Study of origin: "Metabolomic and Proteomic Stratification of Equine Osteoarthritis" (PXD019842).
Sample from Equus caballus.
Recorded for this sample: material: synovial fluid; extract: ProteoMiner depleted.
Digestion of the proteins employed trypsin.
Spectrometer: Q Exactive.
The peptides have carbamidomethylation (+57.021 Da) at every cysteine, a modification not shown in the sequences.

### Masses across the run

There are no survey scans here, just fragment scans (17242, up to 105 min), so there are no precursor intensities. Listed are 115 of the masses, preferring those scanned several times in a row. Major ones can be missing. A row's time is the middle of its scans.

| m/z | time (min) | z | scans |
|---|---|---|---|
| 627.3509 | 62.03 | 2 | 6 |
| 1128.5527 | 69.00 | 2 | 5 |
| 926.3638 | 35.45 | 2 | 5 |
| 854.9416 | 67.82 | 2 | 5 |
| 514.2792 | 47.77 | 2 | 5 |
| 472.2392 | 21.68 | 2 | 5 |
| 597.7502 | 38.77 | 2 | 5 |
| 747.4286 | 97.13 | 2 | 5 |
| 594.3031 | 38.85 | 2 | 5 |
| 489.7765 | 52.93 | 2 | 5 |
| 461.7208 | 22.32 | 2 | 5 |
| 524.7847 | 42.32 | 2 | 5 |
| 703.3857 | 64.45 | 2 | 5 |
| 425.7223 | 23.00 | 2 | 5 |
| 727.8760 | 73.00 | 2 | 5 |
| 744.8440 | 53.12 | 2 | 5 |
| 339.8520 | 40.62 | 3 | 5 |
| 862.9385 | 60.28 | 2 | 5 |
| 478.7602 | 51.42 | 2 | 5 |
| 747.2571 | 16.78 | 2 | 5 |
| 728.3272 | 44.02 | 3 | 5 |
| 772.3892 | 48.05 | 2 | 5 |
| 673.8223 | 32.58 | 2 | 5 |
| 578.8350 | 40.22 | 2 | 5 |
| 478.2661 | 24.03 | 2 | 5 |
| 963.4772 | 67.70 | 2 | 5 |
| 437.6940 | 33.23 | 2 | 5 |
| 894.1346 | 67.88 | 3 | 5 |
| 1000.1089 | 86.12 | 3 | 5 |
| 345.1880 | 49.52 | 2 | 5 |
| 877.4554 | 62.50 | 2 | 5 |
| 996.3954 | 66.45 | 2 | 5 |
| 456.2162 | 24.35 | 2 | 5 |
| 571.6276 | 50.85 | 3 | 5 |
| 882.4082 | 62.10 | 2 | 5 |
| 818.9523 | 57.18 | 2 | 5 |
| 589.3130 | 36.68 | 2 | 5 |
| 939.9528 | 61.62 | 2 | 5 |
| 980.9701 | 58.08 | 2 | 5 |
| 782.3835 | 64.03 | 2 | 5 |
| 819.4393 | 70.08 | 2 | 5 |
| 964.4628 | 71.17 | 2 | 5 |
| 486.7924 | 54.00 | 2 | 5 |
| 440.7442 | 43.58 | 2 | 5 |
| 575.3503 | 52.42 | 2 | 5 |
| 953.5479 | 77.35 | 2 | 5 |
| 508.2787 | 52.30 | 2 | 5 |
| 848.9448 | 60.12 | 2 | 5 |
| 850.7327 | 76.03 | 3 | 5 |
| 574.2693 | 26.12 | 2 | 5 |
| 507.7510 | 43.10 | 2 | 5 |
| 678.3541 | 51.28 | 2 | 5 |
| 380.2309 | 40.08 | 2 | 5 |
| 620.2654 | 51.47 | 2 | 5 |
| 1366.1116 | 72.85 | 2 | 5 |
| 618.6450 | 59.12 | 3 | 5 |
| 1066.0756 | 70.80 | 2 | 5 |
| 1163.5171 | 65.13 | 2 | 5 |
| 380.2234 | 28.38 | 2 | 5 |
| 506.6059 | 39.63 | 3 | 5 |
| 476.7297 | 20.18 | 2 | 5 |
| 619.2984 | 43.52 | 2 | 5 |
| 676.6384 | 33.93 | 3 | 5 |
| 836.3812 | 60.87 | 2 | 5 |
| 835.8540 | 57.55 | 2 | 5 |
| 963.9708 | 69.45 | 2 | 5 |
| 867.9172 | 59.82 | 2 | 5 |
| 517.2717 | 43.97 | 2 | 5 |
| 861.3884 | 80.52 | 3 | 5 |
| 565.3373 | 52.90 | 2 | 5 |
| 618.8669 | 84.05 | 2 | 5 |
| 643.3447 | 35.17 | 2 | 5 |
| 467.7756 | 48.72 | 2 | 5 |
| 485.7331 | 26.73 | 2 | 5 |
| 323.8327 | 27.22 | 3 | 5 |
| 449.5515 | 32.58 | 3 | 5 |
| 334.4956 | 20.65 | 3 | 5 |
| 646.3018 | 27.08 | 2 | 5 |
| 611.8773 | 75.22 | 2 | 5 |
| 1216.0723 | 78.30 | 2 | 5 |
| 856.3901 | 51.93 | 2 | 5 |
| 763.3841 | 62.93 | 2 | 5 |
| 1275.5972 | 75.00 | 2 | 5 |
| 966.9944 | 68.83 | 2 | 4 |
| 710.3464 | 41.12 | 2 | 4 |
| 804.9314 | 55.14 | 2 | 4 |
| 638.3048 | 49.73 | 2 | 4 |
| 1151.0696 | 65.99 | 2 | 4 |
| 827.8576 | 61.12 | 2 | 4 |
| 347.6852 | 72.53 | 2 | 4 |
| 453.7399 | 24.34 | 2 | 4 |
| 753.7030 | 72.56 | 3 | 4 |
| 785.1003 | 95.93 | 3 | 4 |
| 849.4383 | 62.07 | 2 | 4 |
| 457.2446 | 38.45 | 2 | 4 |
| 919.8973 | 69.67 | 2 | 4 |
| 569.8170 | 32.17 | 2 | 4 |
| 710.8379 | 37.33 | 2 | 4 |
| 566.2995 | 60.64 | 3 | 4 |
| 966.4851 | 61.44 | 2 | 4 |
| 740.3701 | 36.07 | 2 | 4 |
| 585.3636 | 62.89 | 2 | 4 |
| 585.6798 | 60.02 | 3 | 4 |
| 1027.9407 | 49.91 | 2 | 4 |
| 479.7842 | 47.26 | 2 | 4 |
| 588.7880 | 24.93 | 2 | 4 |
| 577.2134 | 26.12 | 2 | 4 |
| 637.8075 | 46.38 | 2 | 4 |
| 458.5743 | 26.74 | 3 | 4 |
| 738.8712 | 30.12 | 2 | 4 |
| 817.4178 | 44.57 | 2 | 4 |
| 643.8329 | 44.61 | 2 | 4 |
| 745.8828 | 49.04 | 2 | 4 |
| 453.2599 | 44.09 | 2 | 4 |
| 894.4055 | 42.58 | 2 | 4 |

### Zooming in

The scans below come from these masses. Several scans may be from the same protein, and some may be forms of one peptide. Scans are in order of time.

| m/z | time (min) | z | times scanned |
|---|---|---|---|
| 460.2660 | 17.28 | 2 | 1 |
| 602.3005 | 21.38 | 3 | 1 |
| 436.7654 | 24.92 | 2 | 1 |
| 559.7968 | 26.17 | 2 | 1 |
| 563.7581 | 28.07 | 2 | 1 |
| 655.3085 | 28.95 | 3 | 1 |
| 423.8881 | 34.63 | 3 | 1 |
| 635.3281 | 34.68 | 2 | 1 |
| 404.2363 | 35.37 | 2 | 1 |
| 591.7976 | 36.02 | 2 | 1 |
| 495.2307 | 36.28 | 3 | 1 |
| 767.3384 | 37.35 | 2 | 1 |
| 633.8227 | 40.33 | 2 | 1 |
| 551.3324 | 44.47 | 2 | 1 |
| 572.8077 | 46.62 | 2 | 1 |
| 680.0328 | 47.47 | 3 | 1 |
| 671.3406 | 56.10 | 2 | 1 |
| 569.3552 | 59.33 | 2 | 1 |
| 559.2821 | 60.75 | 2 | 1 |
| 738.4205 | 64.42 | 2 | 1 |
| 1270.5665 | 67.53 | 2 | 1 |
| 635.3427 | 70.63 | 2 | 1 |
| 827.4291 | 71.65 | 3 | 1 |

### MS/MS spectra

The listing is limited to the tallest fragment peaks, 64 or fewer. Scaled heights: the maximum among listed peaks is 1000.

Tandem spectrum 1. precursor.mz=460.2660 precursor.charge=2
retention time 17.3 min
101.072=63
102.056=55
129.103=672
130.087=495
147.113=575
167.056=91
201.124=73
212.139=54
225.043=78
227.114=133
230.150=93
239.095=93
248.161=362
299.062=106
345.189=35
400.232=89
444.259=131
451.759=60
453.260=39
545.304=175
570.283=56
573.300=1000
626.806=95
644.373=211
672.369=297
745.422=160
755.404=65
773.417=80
Sequence: SRTVEVTK
Probability: 0.99
Source protein: Aldo-keto reductase family 1 member C23-like protein (PGFS, Q6W8P9)
Fragment matches:
102.06	immonium E
129.10	y1-H2O
130.09	y1-NH3
147.11	y1
201.12	int(TV)
227.11	b2-NH3
230.15	y2-H2O
248.16	y2
345.19	b3
444.26	b4
545.30	a5
573.30	b5
644.37	a6
672.37	b6
745.42	a7
755.40	b7-H2O
773.42	b7

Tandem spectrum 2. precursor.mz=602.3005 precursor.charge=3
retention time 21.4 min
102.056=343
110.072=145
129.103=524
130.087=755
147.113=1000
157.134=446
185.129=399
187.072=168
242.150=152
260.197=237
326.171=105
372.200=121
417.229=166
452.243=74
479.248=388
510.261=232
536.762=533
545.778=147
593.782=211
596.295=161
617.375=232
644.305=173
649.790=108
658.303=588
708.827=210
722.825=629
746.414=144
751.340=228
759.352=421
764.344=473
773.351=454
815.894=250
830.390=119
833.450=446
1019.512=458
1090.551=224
Sequence: RGQTSGRVDDNEETIK
Probability: 0.99
Source protein: Adenylate kinase isoenzyme 1 (AK1, A0A3Q2IFY3)
Fragment matches:
102.06	immonium E
129.10	y1-H2O
130.09	y1-NH3
147.11	y1
260.20	y2
372.20	b7++
479.25	b9++
536.76	b10++
593.78	b11++
596.30	precursor-H2O+++
649.79	b12-NH3++
658.30	b12++
722.83	b13++
764.34	b14-H2O++
773.35	b14++
815.89	y15-H2O++
830.39	y7-H2O

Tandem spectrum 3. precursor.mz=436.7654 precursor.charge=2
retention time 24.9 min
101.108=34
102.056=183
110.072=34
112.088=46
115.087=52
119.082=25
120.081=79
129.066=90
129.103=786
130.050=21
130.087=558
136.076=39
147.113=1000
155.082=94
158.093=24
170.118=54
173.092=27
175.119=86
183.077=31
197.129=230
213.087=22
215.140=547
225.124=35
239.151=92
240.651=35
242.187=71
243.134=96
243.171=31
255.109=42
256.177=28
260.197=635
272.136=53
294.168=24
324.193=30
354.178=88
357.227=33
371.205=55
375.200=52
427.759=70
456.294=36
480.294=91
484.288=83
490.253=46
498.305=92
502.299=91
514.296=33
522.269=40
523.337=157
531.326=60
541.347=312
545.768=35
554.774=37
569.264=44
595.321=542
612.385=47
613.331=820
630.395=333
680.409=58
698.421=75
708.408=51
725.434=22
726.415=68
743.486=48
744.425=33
Sequence: EIVRDIK
Probability: 0.99
Source protein: Actin, cytoplasmic 1 (ACTB, P60708)
Fragment matches:
101.11	immonium K
102.06	a1
112.09	immonium R-NH3
129.10	y1-H2O
130.09	y1-NH3
147.11	y1
215.14	a2
225.12	b2-H2O
240.65	b4-H2O++
242.19	y2-H2O
243.13	b2
243.17	y2-NH3
256.18	int(VR)
260.20	y2
272.14	int(RD)
324.19	b3-H2O
371.21	int(VRD)
427.76	precursor-H2O++
480.29	b4-H2O
484.29	int(IVRD)
498.31	b4
514.30	y4-NH3
531.33	y4
595.32	b5-H2O
612.39	y5-H2O
613.33	b5
630.40	y5
698.42	a6
708.41	b6-H2O
726.42	b6
743.49	y6

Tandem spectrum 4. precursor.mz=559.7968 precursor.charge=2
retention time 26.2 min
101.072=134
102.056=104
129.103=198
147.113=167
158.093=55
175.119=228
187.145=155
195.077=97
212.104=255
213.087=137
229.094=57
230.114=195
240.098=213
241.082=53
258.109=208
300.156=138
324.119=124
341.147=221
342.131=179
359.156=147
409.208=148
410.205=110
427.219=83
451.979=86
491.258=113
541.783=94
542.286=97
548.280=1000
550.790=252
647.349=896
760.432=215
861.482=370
Sequence: QETIVGGGTTR
Probability: 0.99
Source protein: Collagen alpha-1(XIV) chain (COL14A1, A0A9L0RD15)
Fragment matches:
101.07	a1
102.06	immonium E
158.09	y1-NH3
175.12	y1
230.11	a2
240.10	b2-H2O
241.08	b2-NH3
258.11	b2
341.15	b3-H2O
342.13	b3-NH3
359.16	b3
491.26	y5
548.28	y6
550.79	precursor-H2O++
647.35	y7
760.43	y8
861.48	y9

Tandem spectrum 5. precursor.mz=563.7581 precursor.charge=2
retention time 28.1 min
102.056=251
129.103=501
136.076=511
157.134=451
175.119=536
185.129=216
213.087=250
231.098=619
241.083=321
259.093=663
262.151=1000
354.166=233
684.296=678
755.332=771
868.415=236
Sequence: EEIAGSYDSR
Probability: 0.99
Source protein: Protein diaphanous homolog 1 (DIAPH1, F6Y6I7)
Fragment matches:
102.06	a1
136.08	immonium Y
157.13	int(IA-CO)
175.12	y1
185.13	int(IA)
231.10	a2
241.08	b2-H2O
259.09	b2
262.15	y2
354.17	b3-H2O
684.30	y6
755.33	y7
868.42	y8

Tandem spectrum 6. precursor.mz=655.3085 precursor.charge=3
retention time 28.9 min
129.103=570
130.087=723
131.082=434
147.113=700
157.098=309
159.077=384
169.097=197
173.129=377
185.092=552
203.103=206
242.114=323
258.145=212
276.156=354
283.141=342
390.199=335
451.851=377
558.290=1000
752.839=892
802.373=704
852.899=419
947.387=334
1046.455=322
Sequence: ASTTVEDRVCESAPANEK
Probability: 0.90
Source protein: Golgi reassembly stacking protein 2 (GORASP2, F7BBI4)
Fragment matches:
129.10	y1-H2O
130.09	y1-NH3
131.08	a2
147.11	y1
159.08	b2
169.10	int(AP)
185.09	int(TT-H2O)
203.10	int(TT)
242.11	b3-H2O
258.15	y2-H2O
276.16	y2
283.14	int(PAN)
390.20	y3
558.29	y5
752.84	y13++
802.37	y14++
852.90	y15++

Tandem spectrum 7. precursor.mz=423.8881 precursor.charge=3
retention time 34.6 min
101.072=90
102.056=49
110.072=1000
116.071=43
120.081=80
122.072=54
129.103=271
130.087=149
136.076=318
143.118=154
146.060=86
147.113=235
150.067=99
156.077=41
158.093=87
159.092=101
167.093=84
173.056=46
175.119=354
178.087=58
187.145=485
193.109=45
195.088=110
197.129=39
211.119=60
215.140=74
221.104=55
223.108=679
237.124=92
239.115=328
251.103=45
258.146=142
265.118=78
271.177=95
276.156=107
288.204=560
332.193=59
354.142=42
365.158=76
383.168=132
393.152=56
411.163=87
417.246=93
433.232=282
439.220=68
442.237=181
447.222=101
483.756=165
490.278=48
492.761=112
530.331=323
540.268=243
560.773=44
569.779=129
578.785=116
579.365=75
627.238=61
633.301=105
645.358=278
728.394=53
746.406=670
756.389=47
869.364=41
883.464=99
Sequence: IGDTHTDIELR
Probability: 0.99
Source protein: Collagen alpha-1(XIV) chain (COL14A1, A0A9L0RD15)
Fragment matches:
102.06	immonium E
110.07	immonium H
143.12	a2
158.09	y1-NH3
173.06	int(GD)
175.12	y1
211.12	int(TH-CO)
221.10	int(TH-H2O)
239.12	int(TH)
258.15	a3
271.18	y2-NH3
288.20	y2
354.14	int(DTH)
411.16	int(GDTH)
417.25	y3
433.23	y7-H2O++
442.24	y7++
483.76	y8-H2O++
492.76	y8++
530.33	y4
569.78	y10-H2O++
578.79	y10++
645.36	y5
728.39	y6-H2O
746.41	y6
883.46	y7

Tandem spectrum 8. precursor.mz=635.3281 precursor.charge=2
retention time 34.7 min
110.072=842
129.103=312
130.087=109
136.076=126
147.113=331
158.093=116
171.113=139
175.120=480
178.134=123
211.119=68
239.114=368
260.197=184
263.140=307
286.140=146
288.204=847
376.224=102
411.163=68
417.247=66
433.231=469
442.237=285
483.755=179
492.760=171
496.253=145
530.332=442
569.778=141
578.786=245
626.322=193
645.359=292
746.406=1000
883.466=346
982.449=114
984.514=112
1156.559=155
Same neutral mass as scan 7, in a different charge state and at about the same time. The peaks in common include that scan's y3, y4, y5, y6, y7, y7++, y8++ and y10++.
Sequence: IGDTHTDIELR
Probability: 0.99
Source protein: Collagen alpha-1(XIV) chain (COL14A1, A0A9L0RD15)
Fragment matches:
110.07	immonium H
158.09	y1-NH3
171.11	b2
175.12	y1
211.12	int(TH-CO)
239.11	int(TH)
286.14	b3
288.20	y2
411.16	int(GDTH)
417.25	y3
433.23	y7-H2O++
442.24	y7++
483.76	y8-H2O++
492.76	y8++
530.33	y4
569.78	y10-H2O++
578.79	y10++
626.32	precursor-H2O++
645.36	y5
746.41	y6
883.47	y7
982.45	b9
984.51	y8
1156.56	y10

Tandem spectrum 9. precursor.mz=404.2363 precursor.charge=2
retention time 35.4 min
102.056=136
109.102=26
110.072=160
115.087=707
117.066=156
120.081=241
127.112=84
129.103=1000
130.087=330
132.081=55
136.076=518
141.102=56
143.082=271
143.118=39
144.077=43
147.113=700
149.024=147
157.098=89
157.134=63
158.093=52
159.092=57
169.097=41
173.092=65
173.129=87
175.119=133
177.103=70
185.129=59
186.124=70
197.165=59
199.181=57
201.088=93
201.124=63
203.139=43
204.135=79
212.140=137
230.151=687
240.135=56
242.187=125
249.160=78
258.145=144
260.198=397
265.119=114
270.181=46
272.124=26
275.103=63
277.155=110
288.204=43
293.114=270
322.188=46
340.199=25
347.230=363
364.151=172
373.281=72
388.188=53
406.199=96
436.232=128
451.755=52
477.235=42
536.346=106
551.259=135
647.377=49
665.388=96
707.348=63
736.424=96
Sequence: AAEYLIK
Probability: 0.99
Source protein: Prolyl endopeptidase (PREP, F6YNM7)
Fragment matches:
102.06	immonium E
115.09	a2
129.10	y1-H2O
130.09	y1-NH3
136.08	immonium Y
143.08	b2
147.11	y1
242.19	y2-H2O
260.20	y2
272.12	b3
364.15	int(AEY)
373.28	y3
388.19	int(EYL-H2O)
406.20	int(EYL)
477.24	int(AEYL)
536.35	y4
647.38	y5-H2O
665.39	y5
736.42	y6

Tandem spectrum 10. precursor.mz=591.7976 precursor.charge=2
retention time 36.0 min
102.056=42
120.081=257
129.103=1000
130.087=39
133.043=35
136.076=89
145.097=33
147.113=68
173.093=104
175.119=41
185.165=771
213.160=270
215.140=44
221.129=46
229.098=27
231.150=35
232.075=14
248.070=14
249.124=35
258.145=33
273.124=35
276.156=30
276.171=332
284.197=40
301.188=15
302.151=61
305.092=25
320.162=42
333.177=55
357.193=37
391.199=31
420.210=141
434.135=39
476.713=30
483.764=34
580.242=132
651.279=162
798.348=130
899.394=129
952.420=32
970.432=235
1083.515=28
Sequence: VIATFACSGEK
Probability: 0.99
Source protein: Aldehyde dehydrogenase 9 family member A1 (A0A9L0T384)
Fragment matches:
102.06	immonium E
120.08	immonium F
129.10	y1-H2O
130.09	y1-NH3
133.04	immonium C(cam)
145.10	int(AT-CO)
147.11	y1
173.09	int(AT)
185.17	a2
213.16	b2
221.13	int(TF-CO)
232.08	int(AC)
248.07	int(CS)
249.12	int(TF)
258.15	y2-H2O
276.16	y2
284.20	b3
302.15	int(ATF-H2O)
305.09	int(CSG)
320.16	int(ATF)
333.18	y3
391.20	int(ATFA)
420.21	y4
434.14	int(CSGE)
476.71	y9-H2O++
580.24	y5
651.28	y6
798.35	y7
899.39	y8
952.42	y9-H2O
970.43	y9
1083.52	y10

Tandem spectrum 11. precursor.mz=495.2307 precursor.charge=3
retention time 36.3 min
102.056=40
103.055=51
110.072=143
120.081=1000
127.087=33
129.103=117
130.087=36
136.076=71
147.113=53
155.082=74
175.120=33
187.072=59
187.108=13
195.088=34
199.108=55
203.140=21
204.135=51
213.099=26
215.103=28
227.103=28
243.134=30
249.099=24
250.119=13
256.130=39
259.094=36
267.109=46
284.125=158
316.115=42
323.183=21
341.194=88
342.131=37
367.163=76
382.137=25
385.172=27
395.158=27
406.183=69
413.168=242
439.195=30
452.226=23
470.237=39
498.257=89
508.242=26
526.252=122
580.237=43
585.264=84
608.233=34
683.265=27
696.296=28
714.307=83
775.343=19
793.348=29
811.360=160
Sequence: PGEELFPEDEHGK
Probability: 0.99
Source protein: Aldo-keto reductase family 1 member C23-like protein (PGFS, Q6W8P9)
Fragment matches:
102.06	immonium E
110.07	immonium H
120.08	immonium F
127.09	a2
129.10	y1-H2O
130.09	y1-NH3
147.11	y1
155.08	b2
187.07	int(GE)
187.11	y2-NH3
195.09	int(HG)
199.11	int(PE-CO)
204.14	y2
227.10	int(PE)
243.13	int(EL)
249.10	int(EH-H2O)
256.13	a3
259.09	int(EE)
267.11	int(EH)
284.13	b3
316.12	int(GEE)
323.18	y3-H2O
341.19	y3
342.13	int(PED)
382.14	int(DEH)
385.17	a4
395.16	b4-H2O
406.18	y7++
413.17	b4
452.23	y4-H2O
470.24	y4
498.26	a5
508.24	b5-H2O
526.25	b5
585.26	y5
608.23	int(PEDEH)
696.30	y6-H2O
714.31	y6
793.35	y7-H2O
811.36	y7

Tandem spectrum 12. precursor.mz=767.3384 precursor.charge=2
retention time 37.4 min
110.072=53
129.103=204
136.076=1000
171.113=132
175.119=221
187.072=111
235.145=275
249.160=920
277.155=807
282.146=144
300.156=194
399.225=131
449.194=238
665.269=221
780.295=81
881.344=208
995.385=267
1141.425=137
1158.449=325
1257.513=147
Sequence: LYVYNTDTDNCR
Probability: 0.99
Source protein: Golgi reassembly stacking protein 2 (GORASP2, F7BBI4)
Fragment matches:
136.08	immonium Y
175.12	y1
249.16	a2
277.16	b2
449.19	y3
665.27	y5
780.30	y6
881.34	y7
995.39	y8
1141.43	y9-NH3
1158.45	y9
1257.51	y10

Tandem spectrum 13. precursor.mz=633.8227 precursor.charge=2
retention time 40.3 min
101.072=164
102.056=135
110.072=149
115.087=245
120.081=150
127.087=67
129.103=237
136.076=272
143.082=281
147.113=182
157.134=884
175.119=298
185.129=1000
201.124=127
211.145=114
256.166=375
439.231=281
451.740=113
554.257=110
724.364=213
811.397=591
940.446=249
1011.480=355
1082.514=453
Sequence: ALAAESGLDTYR
Probability: 0.99
Source protein: Alpha-N-acetylglucosaminidase (NAGLU, F6V812)
Fragment matches:
102.06	immonium E
115.09	int(AA-CO)
136.08	immonium Y
143.08	int(AA)
157.13	a2
175.12	y1
185.13	b2
256.17	b3
439.23	y3
554.26	y4
724.36	y6
811.40	y7
940.45	y8
1011.48	y9
1082.51	y10

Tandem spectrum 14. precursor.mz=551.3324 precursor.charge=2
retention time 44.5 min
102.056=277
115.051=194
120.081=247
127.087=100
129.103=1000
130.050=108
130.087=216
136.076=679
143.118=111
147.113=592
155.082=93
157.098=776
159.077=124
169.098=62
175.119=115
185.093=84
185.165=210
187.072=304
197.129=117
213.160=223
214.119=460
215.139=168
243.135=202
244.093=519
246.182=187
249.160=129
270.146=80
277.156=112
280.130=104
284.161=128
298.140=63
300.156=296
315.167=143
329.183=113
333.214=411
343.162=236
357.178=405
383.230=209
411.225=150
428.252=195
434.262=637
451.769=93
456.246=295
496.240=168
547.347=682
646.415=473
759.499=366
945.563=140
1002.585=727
Sequence: VGGELVITSVK
Probability: 0.99
Source protein: Secreted frizzled-related protein 2 (SFRP2, A0A9L0T1H4)
Fragment matches:
102.06	immonium E
115.05	int(GG)
129.10	a2
130.09	y1-NH3
147.11	y1
157.10	b2
159.08	int(GE-CO)
185.17	int(LV-CO)
187.07	int(GE)
197.13	int(IT-H2O)
213.16	int(LV)
214.12	b3
215.14	int(IT)
243.14	int(EL)
244.09	int(GGE)
246.18	y2
300.16	int(GEL)
315.17	a4
333.21	y3
343.16	b4
357.18	int(GGEL)
428.25	a5
434.26	y4
456.25	b5
547.35	y5
646.42	y6
759.50	y7
945.56	y9
1002.59	y10

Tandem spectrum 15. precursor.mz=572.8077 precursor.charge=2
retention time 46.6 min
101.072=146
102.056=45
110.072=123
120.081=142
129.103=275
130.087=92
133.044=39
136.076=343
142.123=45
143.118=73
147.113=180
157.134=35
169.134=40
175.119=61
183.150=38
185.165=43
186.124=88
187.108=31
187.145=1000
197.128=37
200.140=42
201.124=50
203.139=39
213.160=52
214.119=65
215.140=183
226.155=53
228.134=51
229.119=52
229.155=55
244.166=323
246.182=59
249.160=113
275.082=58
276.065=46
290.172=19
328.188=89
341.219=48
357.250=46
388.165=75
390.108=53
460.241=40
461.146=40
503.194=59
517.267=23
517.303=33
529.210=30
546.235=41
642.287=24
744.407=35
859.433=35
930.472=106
Sequence: TLADCNLLPK
Probability: 0.99
Source protein: Chloride intracellular channel protein (CLIC4, A0A3Q2H514)
Fragment matches:
129.10	y1-H2O
130.09	y1-NH3
133.04	immonium C(cam)
147.11	y1
187.15	a2
197.13	b2-H2O
200.14	int(NL-CO)
215.14	b2
226.16	y2-H2O
228.13	int(NL)
244.17	y2
275.08	int(CN)
276.07	int(DC)
341.22	int(NLL)
357.25	y3
388.17	int(CNL)
390.11	int(DCN)
461.15	int(ADCN)
503.19	int(DCNL)
744.41	y6
859.43	y7
930.47	y8

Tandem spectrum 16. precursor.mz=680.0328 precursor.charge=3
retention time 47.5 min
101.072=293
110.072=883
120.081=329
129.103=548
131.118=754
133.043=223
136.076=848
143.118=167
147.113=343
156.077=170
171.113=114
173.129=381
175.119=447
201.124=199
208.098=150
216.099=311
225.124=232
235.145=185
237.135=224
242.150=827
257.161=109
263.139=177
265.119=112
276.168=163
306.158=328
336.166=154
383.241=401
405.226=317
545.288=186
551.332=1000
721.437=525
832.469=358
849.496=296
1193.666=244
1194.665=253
Sequence: LQATCASLGSSIQGLPAHVK
Probability: 0.90
Source protein: Perilipin 3 (PLIN3, A0A9L0SRM1)
Fragment matches:
101.07	immonium Q
110.07	immonium H
129.10	y1-H2O
133.04	immonium C(cam)
143.12	int(LG-CO)
147.11	y1
171.11	int(LG)
173.13	int(SL-CO)
201.12	int(SL)
225.12	b2-NH3
237.14	int(HV)
242.15	b2
276.17	y5++
306.16	int(PAH)
383.24	y3
405.23	int(PAHV)
551.33	y5
721.44	y7
832.47	y8-NH3
849.50	y8
1193.67	y12
1194.67	y12 isotope

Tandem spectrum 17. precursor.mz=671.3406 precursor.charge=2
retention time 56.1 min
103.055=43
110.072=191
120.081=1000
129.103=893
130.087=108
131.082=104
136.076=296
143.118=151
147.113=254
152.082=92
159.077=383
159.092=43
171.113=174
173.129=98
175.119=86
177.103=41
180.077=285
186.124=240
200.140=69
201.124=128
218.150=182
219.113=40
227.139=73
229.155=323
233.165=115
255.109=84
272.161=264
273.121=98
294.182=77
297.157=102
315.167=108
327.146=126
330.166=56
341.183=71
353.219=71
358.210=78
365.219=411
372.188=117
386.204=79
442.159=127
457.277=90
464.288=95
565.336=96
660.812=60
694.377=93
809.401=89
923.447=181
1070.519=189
Sequence: TGLFNDETVFAK
Probability: 0.99
Source protein: Xanthine dehydrogenase/oxidase (LOC100054601, A0A3Q2H3V8)
Fragment matches:
120.08	immonium F
129.10	y1-H2O
130.09	y1-NH3
131.08	a2
143.12	int(GL-CO)
147.11	y1
159.08	b2
171.11	int(GL)
200.14	y2-H2O
201.12	y2-NH3
218.15	y2
219.11	int(FA)
272.16	b3
330.17	int(ETV)
365.22	y3
464.29	y4
565.34	y5
694.38	y6
809.40	y7
923.45	y8
1070.52	y9

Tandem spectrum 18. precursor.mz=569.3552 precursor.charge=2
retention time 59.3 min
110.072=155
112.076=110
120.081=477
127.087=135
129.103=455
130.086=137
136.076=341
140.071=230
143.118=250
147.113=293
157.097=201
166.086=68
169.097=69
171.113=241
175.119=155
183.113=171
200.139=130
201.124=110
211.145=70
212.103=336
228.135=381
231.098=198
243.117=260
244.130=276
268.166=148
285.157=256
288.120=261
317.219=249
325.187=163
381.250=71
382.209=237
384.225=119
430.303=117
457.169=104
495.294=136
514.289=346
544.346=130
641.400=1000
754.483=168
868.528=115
Sequence: VGLNLPNIGIK
Probability: 0.99
Source protein: Mevalonate kinase (MVK, F6VBL8)
Fragment matches:
129.10	a2
130.09	y1-NH3
147.11	y1
157.10	b2
285.16	int(GLN)
317.22	y3
325.19	int(NLP)
382.21	int(PNIG)
384.23	b4
430.30	y4
495.29	int(PNIGI)
544.35	y5
641.40	y6
754.48	y7
868.53	y8

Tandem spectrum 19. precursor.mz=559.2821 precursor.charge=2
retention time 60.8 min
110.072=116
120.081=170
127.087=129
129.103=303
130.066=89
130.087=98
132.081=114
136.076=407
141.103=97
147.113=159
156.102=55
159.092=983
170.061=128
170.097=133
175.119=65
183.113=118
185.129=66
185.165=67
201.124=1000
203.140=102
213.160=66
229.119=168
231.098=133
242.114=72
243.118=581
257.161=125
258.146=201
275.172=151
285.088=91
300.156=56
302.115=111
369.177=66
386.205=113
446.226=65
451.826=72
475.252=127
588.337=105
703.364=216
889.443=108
Sequence: DLWDLAEQK
Probability: 0.99
Source protein: Biliverdin reductase A (BLVRA, A0A9L0T5K6)
Fragment matches:
129.10	y1-H2O
130.09	y1-NH3
147.11	y1
159.09	immonium W
185.13	int(LA)
201.12	a2
229.12	b2
257.16	y2-H2O
258.15	y2-NH3
275.17	y2
300.16	int(DLA)
302.12	int(WD)
386.21	y3-H2O
475.25	y4
588.34	y5
703.36	y6
889.44	y7

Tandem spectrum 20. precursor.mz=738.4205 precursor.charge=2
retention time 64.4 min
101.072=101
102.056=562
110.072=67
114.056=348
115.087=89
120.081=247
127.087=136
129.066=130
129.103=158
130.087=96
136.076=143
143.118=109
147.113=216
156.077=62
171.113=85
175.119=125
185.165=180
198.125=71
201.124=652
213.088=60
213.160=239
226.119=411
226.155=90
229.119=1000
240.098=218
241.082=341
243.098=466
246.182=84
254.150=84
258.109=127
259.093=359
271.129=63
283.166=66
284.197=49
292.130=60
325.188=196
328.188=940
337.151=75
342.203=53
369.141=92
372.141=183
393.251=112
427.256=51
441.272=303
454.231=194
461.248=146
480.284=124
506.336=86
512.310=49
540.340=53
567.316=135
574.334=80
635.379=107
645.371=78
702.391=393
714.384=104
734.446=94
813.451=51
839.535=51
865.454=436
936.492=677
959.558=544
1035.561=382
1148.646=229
Sequence: DIVLVAYGALGTQR
Probability: 0.99
Source protein: Aldo-keto reductase family 1 member C23-like protein (PGFS, Q6W8P9)
Fragment matches:
101.07	immonium Q
129.07	int(GA)
136.08	immonium Y
143.12	int(VA-CO)
171.11	int(VA)
175.12	y1
185.17	int(IV-CO)
201.12	a2
213.16	int(IV)
229.12	b2
284.20	int(LVA)
292.13	int(AYG)
328.19	b3
441.27	b4
461.25	y4
540.34	b5
574.33	y5
645.37	y6
702.39	y7
813.45	b8-H2O
865.45	y8
936.49	y9
1035.56	y10
1148.65	y11

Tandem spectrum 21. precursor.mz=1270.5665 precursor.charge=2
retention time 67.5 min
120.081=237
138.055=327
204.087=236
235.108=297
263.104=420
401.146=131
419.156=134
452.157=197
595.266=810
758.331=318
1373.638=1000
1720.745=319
Sequence: DFSSVQGVSMEPGTFNVYPCYR
Probability: 0.60
Source protein: Collagen alpha-1(XIV) chain (COL14A1, A0A9L0RD15), if the peptide is right
Fragment matches:
120.08	immonium F
235.11	a2
263.10	b2
419.16	b4-H2O
595.27	y4
758.33	y5
1373.64	y11
1720.75	y14

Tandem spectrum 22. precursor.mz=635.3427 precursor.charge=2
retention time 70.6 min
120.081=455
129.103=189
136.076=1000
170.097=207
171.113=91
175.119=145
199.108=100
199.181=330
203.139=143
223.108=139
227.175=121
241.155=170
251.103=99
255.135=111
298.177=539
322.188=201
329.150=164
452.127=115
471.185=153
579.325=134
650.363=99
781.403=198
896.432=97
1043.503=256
Sequence: LLFDMAGVTFR
Probability: 0.99
Source protein: Deoxycytidylate deaminase (DCTD, A0A9L0R4B8)
Fragment matches:
120.08	immonium F
175.12	y1
199.18	a2
227.18	b2
322.19	y2
579.33	y5
650.36	y6
781.40	y7
896.43	y8
1043.50	y9

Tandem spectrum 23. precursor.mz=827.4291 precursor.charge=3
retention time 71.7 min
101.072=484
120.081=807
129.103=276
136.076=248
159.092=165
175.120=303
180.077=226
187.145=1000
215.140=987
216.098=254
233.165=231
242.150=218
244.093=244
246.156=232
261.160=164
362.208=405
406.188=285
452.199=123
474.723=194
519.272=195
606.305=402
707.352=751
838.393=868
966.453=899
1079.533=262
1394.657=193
Sequence: TLFLGVTNLQADQIQMTSLCAR
Probability: 0.99
Source protein: Collagen alpha-1(XIV) chain (COL14A1, A0A9L0RD15)
Fragment matches:
101.07	immonium Q
120.08	immonium F
175.12	y1
187.15	a2
215.14	b2
216.10	int(TN)
233.17	int(LF-CO)
242.15	int(LQ)
244.09	int(DQ)
246.16	y2
261.16	int(LF)
362.21	b3
406.19	y3
474.72	y8-H2O++
519.27	y4
606.31	y5
707.35	y6
838.39	y7
966.45	y8
1079.53	y9

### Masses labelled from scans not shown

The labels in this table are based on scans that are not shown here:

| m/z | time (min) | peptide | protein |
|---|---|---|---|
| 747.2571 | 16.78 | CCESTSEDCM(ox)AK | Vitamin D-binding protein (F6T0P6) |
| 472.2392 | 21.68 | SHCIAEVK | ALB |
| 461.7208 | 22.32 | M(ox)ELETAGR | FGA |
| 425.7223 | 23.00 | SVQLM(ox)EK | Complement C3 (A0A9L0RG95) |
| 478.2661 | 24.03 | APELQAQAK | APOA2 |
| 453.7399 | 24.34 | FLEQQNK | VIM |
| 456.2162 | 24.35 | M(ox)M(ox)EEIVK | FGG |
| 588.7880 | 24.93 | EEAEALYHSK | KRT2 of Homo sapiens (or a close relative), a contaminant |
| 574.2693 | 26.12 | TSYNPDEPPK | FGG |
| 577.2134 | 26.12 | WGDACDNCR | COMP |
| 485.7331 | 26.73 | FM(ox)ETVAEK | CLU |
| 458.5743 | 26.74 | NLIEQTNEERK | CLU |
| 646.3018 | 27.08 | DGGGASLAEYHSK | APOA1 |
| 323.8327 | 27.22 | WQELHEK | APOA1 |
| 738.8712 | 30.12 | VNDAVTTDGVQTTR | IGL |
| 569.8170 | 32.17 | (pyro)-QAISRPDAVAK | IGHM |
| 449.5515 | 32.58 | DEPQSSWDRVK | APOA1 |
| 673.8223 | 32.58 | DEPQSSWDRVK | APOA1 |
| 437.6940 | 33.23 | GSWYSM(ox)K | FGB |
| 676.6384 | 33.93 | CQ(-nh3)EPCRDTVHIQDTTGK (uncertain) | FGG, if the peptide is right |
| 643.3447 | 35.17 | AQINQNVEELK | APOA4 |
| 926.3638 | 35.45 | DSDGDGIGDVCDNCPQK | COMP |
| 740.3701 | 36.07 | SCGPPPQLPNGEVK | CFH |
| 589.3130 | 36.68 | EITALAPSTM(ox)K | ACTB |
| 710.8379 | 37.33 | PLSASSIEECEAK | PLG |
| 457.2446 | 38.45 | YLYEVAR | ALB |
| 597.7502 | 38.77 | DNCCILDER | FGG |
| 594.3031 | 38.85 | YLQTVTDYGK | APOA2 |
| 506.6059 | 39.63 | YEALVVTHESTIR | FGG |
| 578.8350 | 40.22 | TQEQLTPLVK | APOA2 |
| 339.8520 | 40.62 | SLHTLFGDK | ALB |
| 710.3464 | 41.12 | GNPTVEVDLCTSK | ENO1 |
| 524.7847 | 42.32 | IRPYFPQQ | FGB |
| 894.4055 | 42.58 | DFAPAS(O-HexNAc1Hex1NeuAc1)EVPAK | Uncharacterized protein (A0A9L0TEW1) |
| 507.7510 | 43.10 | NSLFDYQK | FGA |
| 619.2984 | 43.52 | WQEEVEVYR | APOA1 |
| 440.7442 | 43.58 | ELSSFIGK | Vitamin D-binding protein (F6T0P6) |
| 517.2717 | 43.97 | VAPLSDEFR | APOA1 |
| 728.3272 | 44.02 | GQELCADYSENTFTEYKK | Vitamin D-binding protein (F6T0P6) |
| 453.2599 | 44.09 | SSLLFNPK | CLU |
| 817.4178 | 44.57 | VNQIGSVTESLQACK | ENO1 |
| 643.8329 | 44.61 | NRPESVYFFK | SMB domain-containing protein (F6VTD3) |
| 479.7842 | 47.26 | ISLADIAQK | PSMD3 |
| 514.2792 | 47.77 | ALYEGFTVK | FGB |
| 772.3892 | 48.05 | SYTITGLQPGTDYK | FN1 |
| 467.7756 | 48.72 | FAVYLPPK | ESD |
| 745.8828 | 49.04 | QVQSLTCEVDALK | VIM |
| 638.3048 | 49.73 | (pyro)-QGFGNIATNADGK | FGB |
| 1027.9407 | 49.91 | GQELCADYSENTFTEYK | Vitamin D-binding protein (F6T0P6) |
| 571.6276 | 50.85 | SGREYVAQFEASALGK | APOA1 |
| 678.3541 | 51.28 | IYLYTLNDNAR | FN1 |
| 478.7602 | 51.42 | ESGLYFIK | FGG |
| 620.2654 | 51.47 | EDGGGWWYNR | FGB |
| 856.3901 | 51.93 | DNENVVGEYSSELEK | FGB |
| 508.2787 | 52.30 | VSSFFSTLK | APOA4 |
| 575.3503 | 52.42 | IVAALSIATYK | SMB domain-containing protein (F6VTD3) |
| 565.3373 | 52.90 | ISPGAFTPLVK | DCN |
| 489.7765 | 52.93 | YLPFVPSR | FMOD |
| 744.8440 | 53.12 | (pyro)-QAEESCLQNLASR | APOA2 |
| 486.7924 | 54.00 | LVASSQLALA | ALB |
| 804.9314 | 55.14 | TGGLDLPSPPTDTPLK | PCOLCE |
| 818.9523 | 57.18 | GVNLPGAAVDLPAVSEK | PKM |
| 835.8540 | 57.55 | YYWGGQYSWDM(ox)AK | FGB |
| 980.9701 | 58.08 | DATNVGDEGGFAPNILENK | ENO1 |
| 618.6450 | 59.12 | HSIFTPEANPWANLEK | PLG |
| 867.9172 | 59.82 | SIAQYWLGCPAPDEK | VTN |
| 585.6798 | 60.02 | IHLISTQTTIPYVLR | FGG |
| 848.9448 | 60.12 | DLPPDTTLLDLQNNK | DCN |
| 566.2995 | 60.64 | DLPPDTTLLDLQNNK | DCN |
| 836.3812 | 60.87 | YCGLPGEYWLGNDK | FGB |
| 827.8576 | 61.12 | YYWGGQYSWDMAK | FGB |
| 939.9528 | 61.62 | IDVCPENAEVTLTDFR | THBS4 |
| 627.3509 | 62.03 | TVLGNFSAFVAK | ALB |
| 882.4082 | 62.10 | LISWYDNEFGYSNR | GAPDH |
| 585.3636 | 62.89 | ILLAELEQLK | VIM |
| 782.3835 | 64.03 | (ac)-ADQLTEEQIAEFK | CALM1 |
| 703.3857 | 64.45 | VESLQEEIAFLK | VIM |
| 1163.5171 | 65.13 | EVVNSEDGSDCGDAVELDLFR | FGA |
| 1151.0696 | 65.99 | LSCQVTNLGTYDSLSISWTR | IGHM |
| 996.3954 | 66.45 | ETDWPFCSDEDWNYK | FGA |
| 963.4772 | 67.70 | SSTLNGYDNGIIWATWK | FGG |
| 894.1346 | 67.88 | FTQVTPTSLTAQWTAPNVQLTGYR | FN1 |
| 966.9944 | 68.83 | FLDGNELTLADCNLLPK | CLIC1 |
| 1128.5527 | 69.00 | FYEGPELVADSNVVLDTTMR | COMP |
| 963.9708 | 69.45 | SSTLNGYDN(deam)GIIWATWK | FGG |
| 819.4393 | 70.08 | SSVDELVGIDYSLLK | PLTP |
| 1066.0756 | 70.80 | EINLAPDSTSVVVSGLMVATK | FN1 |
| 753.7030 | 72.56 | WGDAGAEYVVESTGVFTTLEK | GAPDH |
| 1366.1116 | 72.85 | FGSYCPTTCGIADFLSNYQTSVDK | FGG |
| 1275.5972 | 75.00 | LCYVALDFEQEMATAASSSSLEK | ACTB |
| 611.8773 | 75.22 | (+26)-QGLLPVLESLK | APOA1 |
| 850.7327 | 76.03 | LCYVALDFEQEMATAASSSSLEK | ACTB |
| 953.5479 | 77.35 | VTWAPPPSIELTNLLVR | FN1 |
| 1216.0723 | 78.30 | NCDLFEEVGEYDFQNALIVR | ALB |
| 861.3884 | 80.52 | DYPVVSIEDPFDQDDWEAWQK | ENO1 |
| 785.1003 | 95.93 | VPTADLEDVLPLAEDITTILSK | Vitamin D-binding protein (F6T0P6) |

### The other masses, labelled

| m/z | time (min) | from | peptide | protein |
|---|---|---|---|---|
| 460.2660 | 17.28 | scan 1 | SRTVEVTK | PGFS |
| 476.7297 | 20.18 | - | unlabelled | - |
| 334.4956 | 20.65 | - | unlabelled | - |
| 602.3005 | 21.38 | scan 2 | RGQTSGRVDDNEETIK | AK1 |
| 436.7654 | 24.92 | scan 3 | EIVRDIK | ACTB |
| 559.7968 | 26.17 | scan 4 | QETIVGGGTTR | COL14A1 |
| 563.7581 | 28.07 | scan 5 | EEIAGSYDSR | DIAPH1 |
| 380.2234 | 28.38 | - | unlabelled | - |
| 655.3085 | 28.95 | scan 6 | ASTTVEDRVCESAPANEK | GORASP2 |
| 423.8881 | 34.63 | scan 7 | IGDTHTDIELR | COL14A1 |
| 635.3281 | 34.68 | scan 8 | IGDTHTDIELR | COL14A1 |
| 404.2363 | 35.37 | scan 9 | AAEYLIK | PREP |
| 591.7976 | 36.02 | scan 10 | VIATFACSGEK | Aldehyde dehydrogenase 9 family member A1 (A0A9L0T384) |
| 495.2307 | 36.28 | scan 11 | PGEELFPEDEHGK | PGFS |
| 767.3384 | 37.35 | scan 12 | LYVYNTDTDNCR | GORASP2 |
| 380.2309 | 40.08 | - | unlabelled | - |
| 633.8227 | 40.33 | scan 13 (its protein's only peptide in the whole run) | ALAAESGLDTYR | NAGLU (rests on one peptide) |
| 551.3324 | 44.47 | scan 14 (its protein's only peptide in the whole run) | VGGELVITSVK | SFRP2 (rests on one peptide) |
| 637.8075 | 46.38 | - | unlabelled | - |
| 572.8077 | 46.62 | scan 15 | TLADCNLLPK | CLIC4 |
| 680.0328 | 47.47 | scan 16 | LQATCASLGSSIQGLPAHVK | PLIN3 |
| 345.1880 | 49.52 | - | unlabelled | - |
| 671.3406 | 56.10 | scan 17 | TGLFNDETVFAK | Xanthine dehydrogenase/oxidase (A0A3Q2H3V8) |
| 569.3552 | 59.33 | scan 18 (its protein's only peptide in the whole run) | VGLNLPNIGIK | MVK (rests on one peptide) |
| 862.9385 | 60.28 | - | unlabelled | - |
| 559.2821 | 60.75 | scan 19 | DLWDLAEQK | BLVRA |
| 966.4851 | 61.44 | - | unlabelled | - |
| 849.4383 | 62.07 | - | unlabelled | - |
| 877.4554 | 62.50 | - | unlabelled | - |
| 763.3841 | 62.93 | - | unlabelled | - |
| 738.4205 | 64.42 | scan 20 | DIVLVAYGALGTQR | PGFS |
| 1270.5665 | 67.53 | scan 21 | DFSSVQGVSMEPGTFNVYPCYR (uncertain) | COL14A1, if the peptide is right |
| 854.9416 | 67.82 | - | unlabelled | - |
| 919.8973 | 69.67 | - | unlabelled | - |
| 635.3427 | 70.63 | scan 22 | LLFDMAGVTFR | DCTD |
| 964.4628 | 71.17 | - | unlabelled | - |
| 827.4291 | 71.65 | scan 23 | TLFLGVTNLQADQIQMTSLCAR | COL14A1 |
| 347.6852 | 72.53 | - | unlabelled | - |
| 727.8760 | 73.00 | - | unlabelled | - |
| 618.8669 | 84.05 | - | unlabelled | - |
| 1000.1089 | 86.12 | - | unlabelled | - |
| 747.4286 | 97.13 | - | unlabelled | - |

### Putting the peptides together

- Scans 1, 11 and 20: 3 peptides of Aldo-keto reductase family 1 member C23-like protein (PGFS, Q6W8P9). These scans cover residues 32-39, 124-136 and 210-223 of its 323 residues.
- Scans 4, 7, 8 and 23: 3 peptides of Collagen alpha-1(XIV) chain (COL14A1, A0A9L0RD15). These scans cover residues 492-502, 917-938 and 961-971 of its 1796 residues. Scan 21 may belong here too.
- Scans 6 and 12: 2 peptides of Golgi reassembly stacking protein 2 (GORASP2, F7BBI4). These scans cover residues 163-174 and 422-439 of its 453 residues.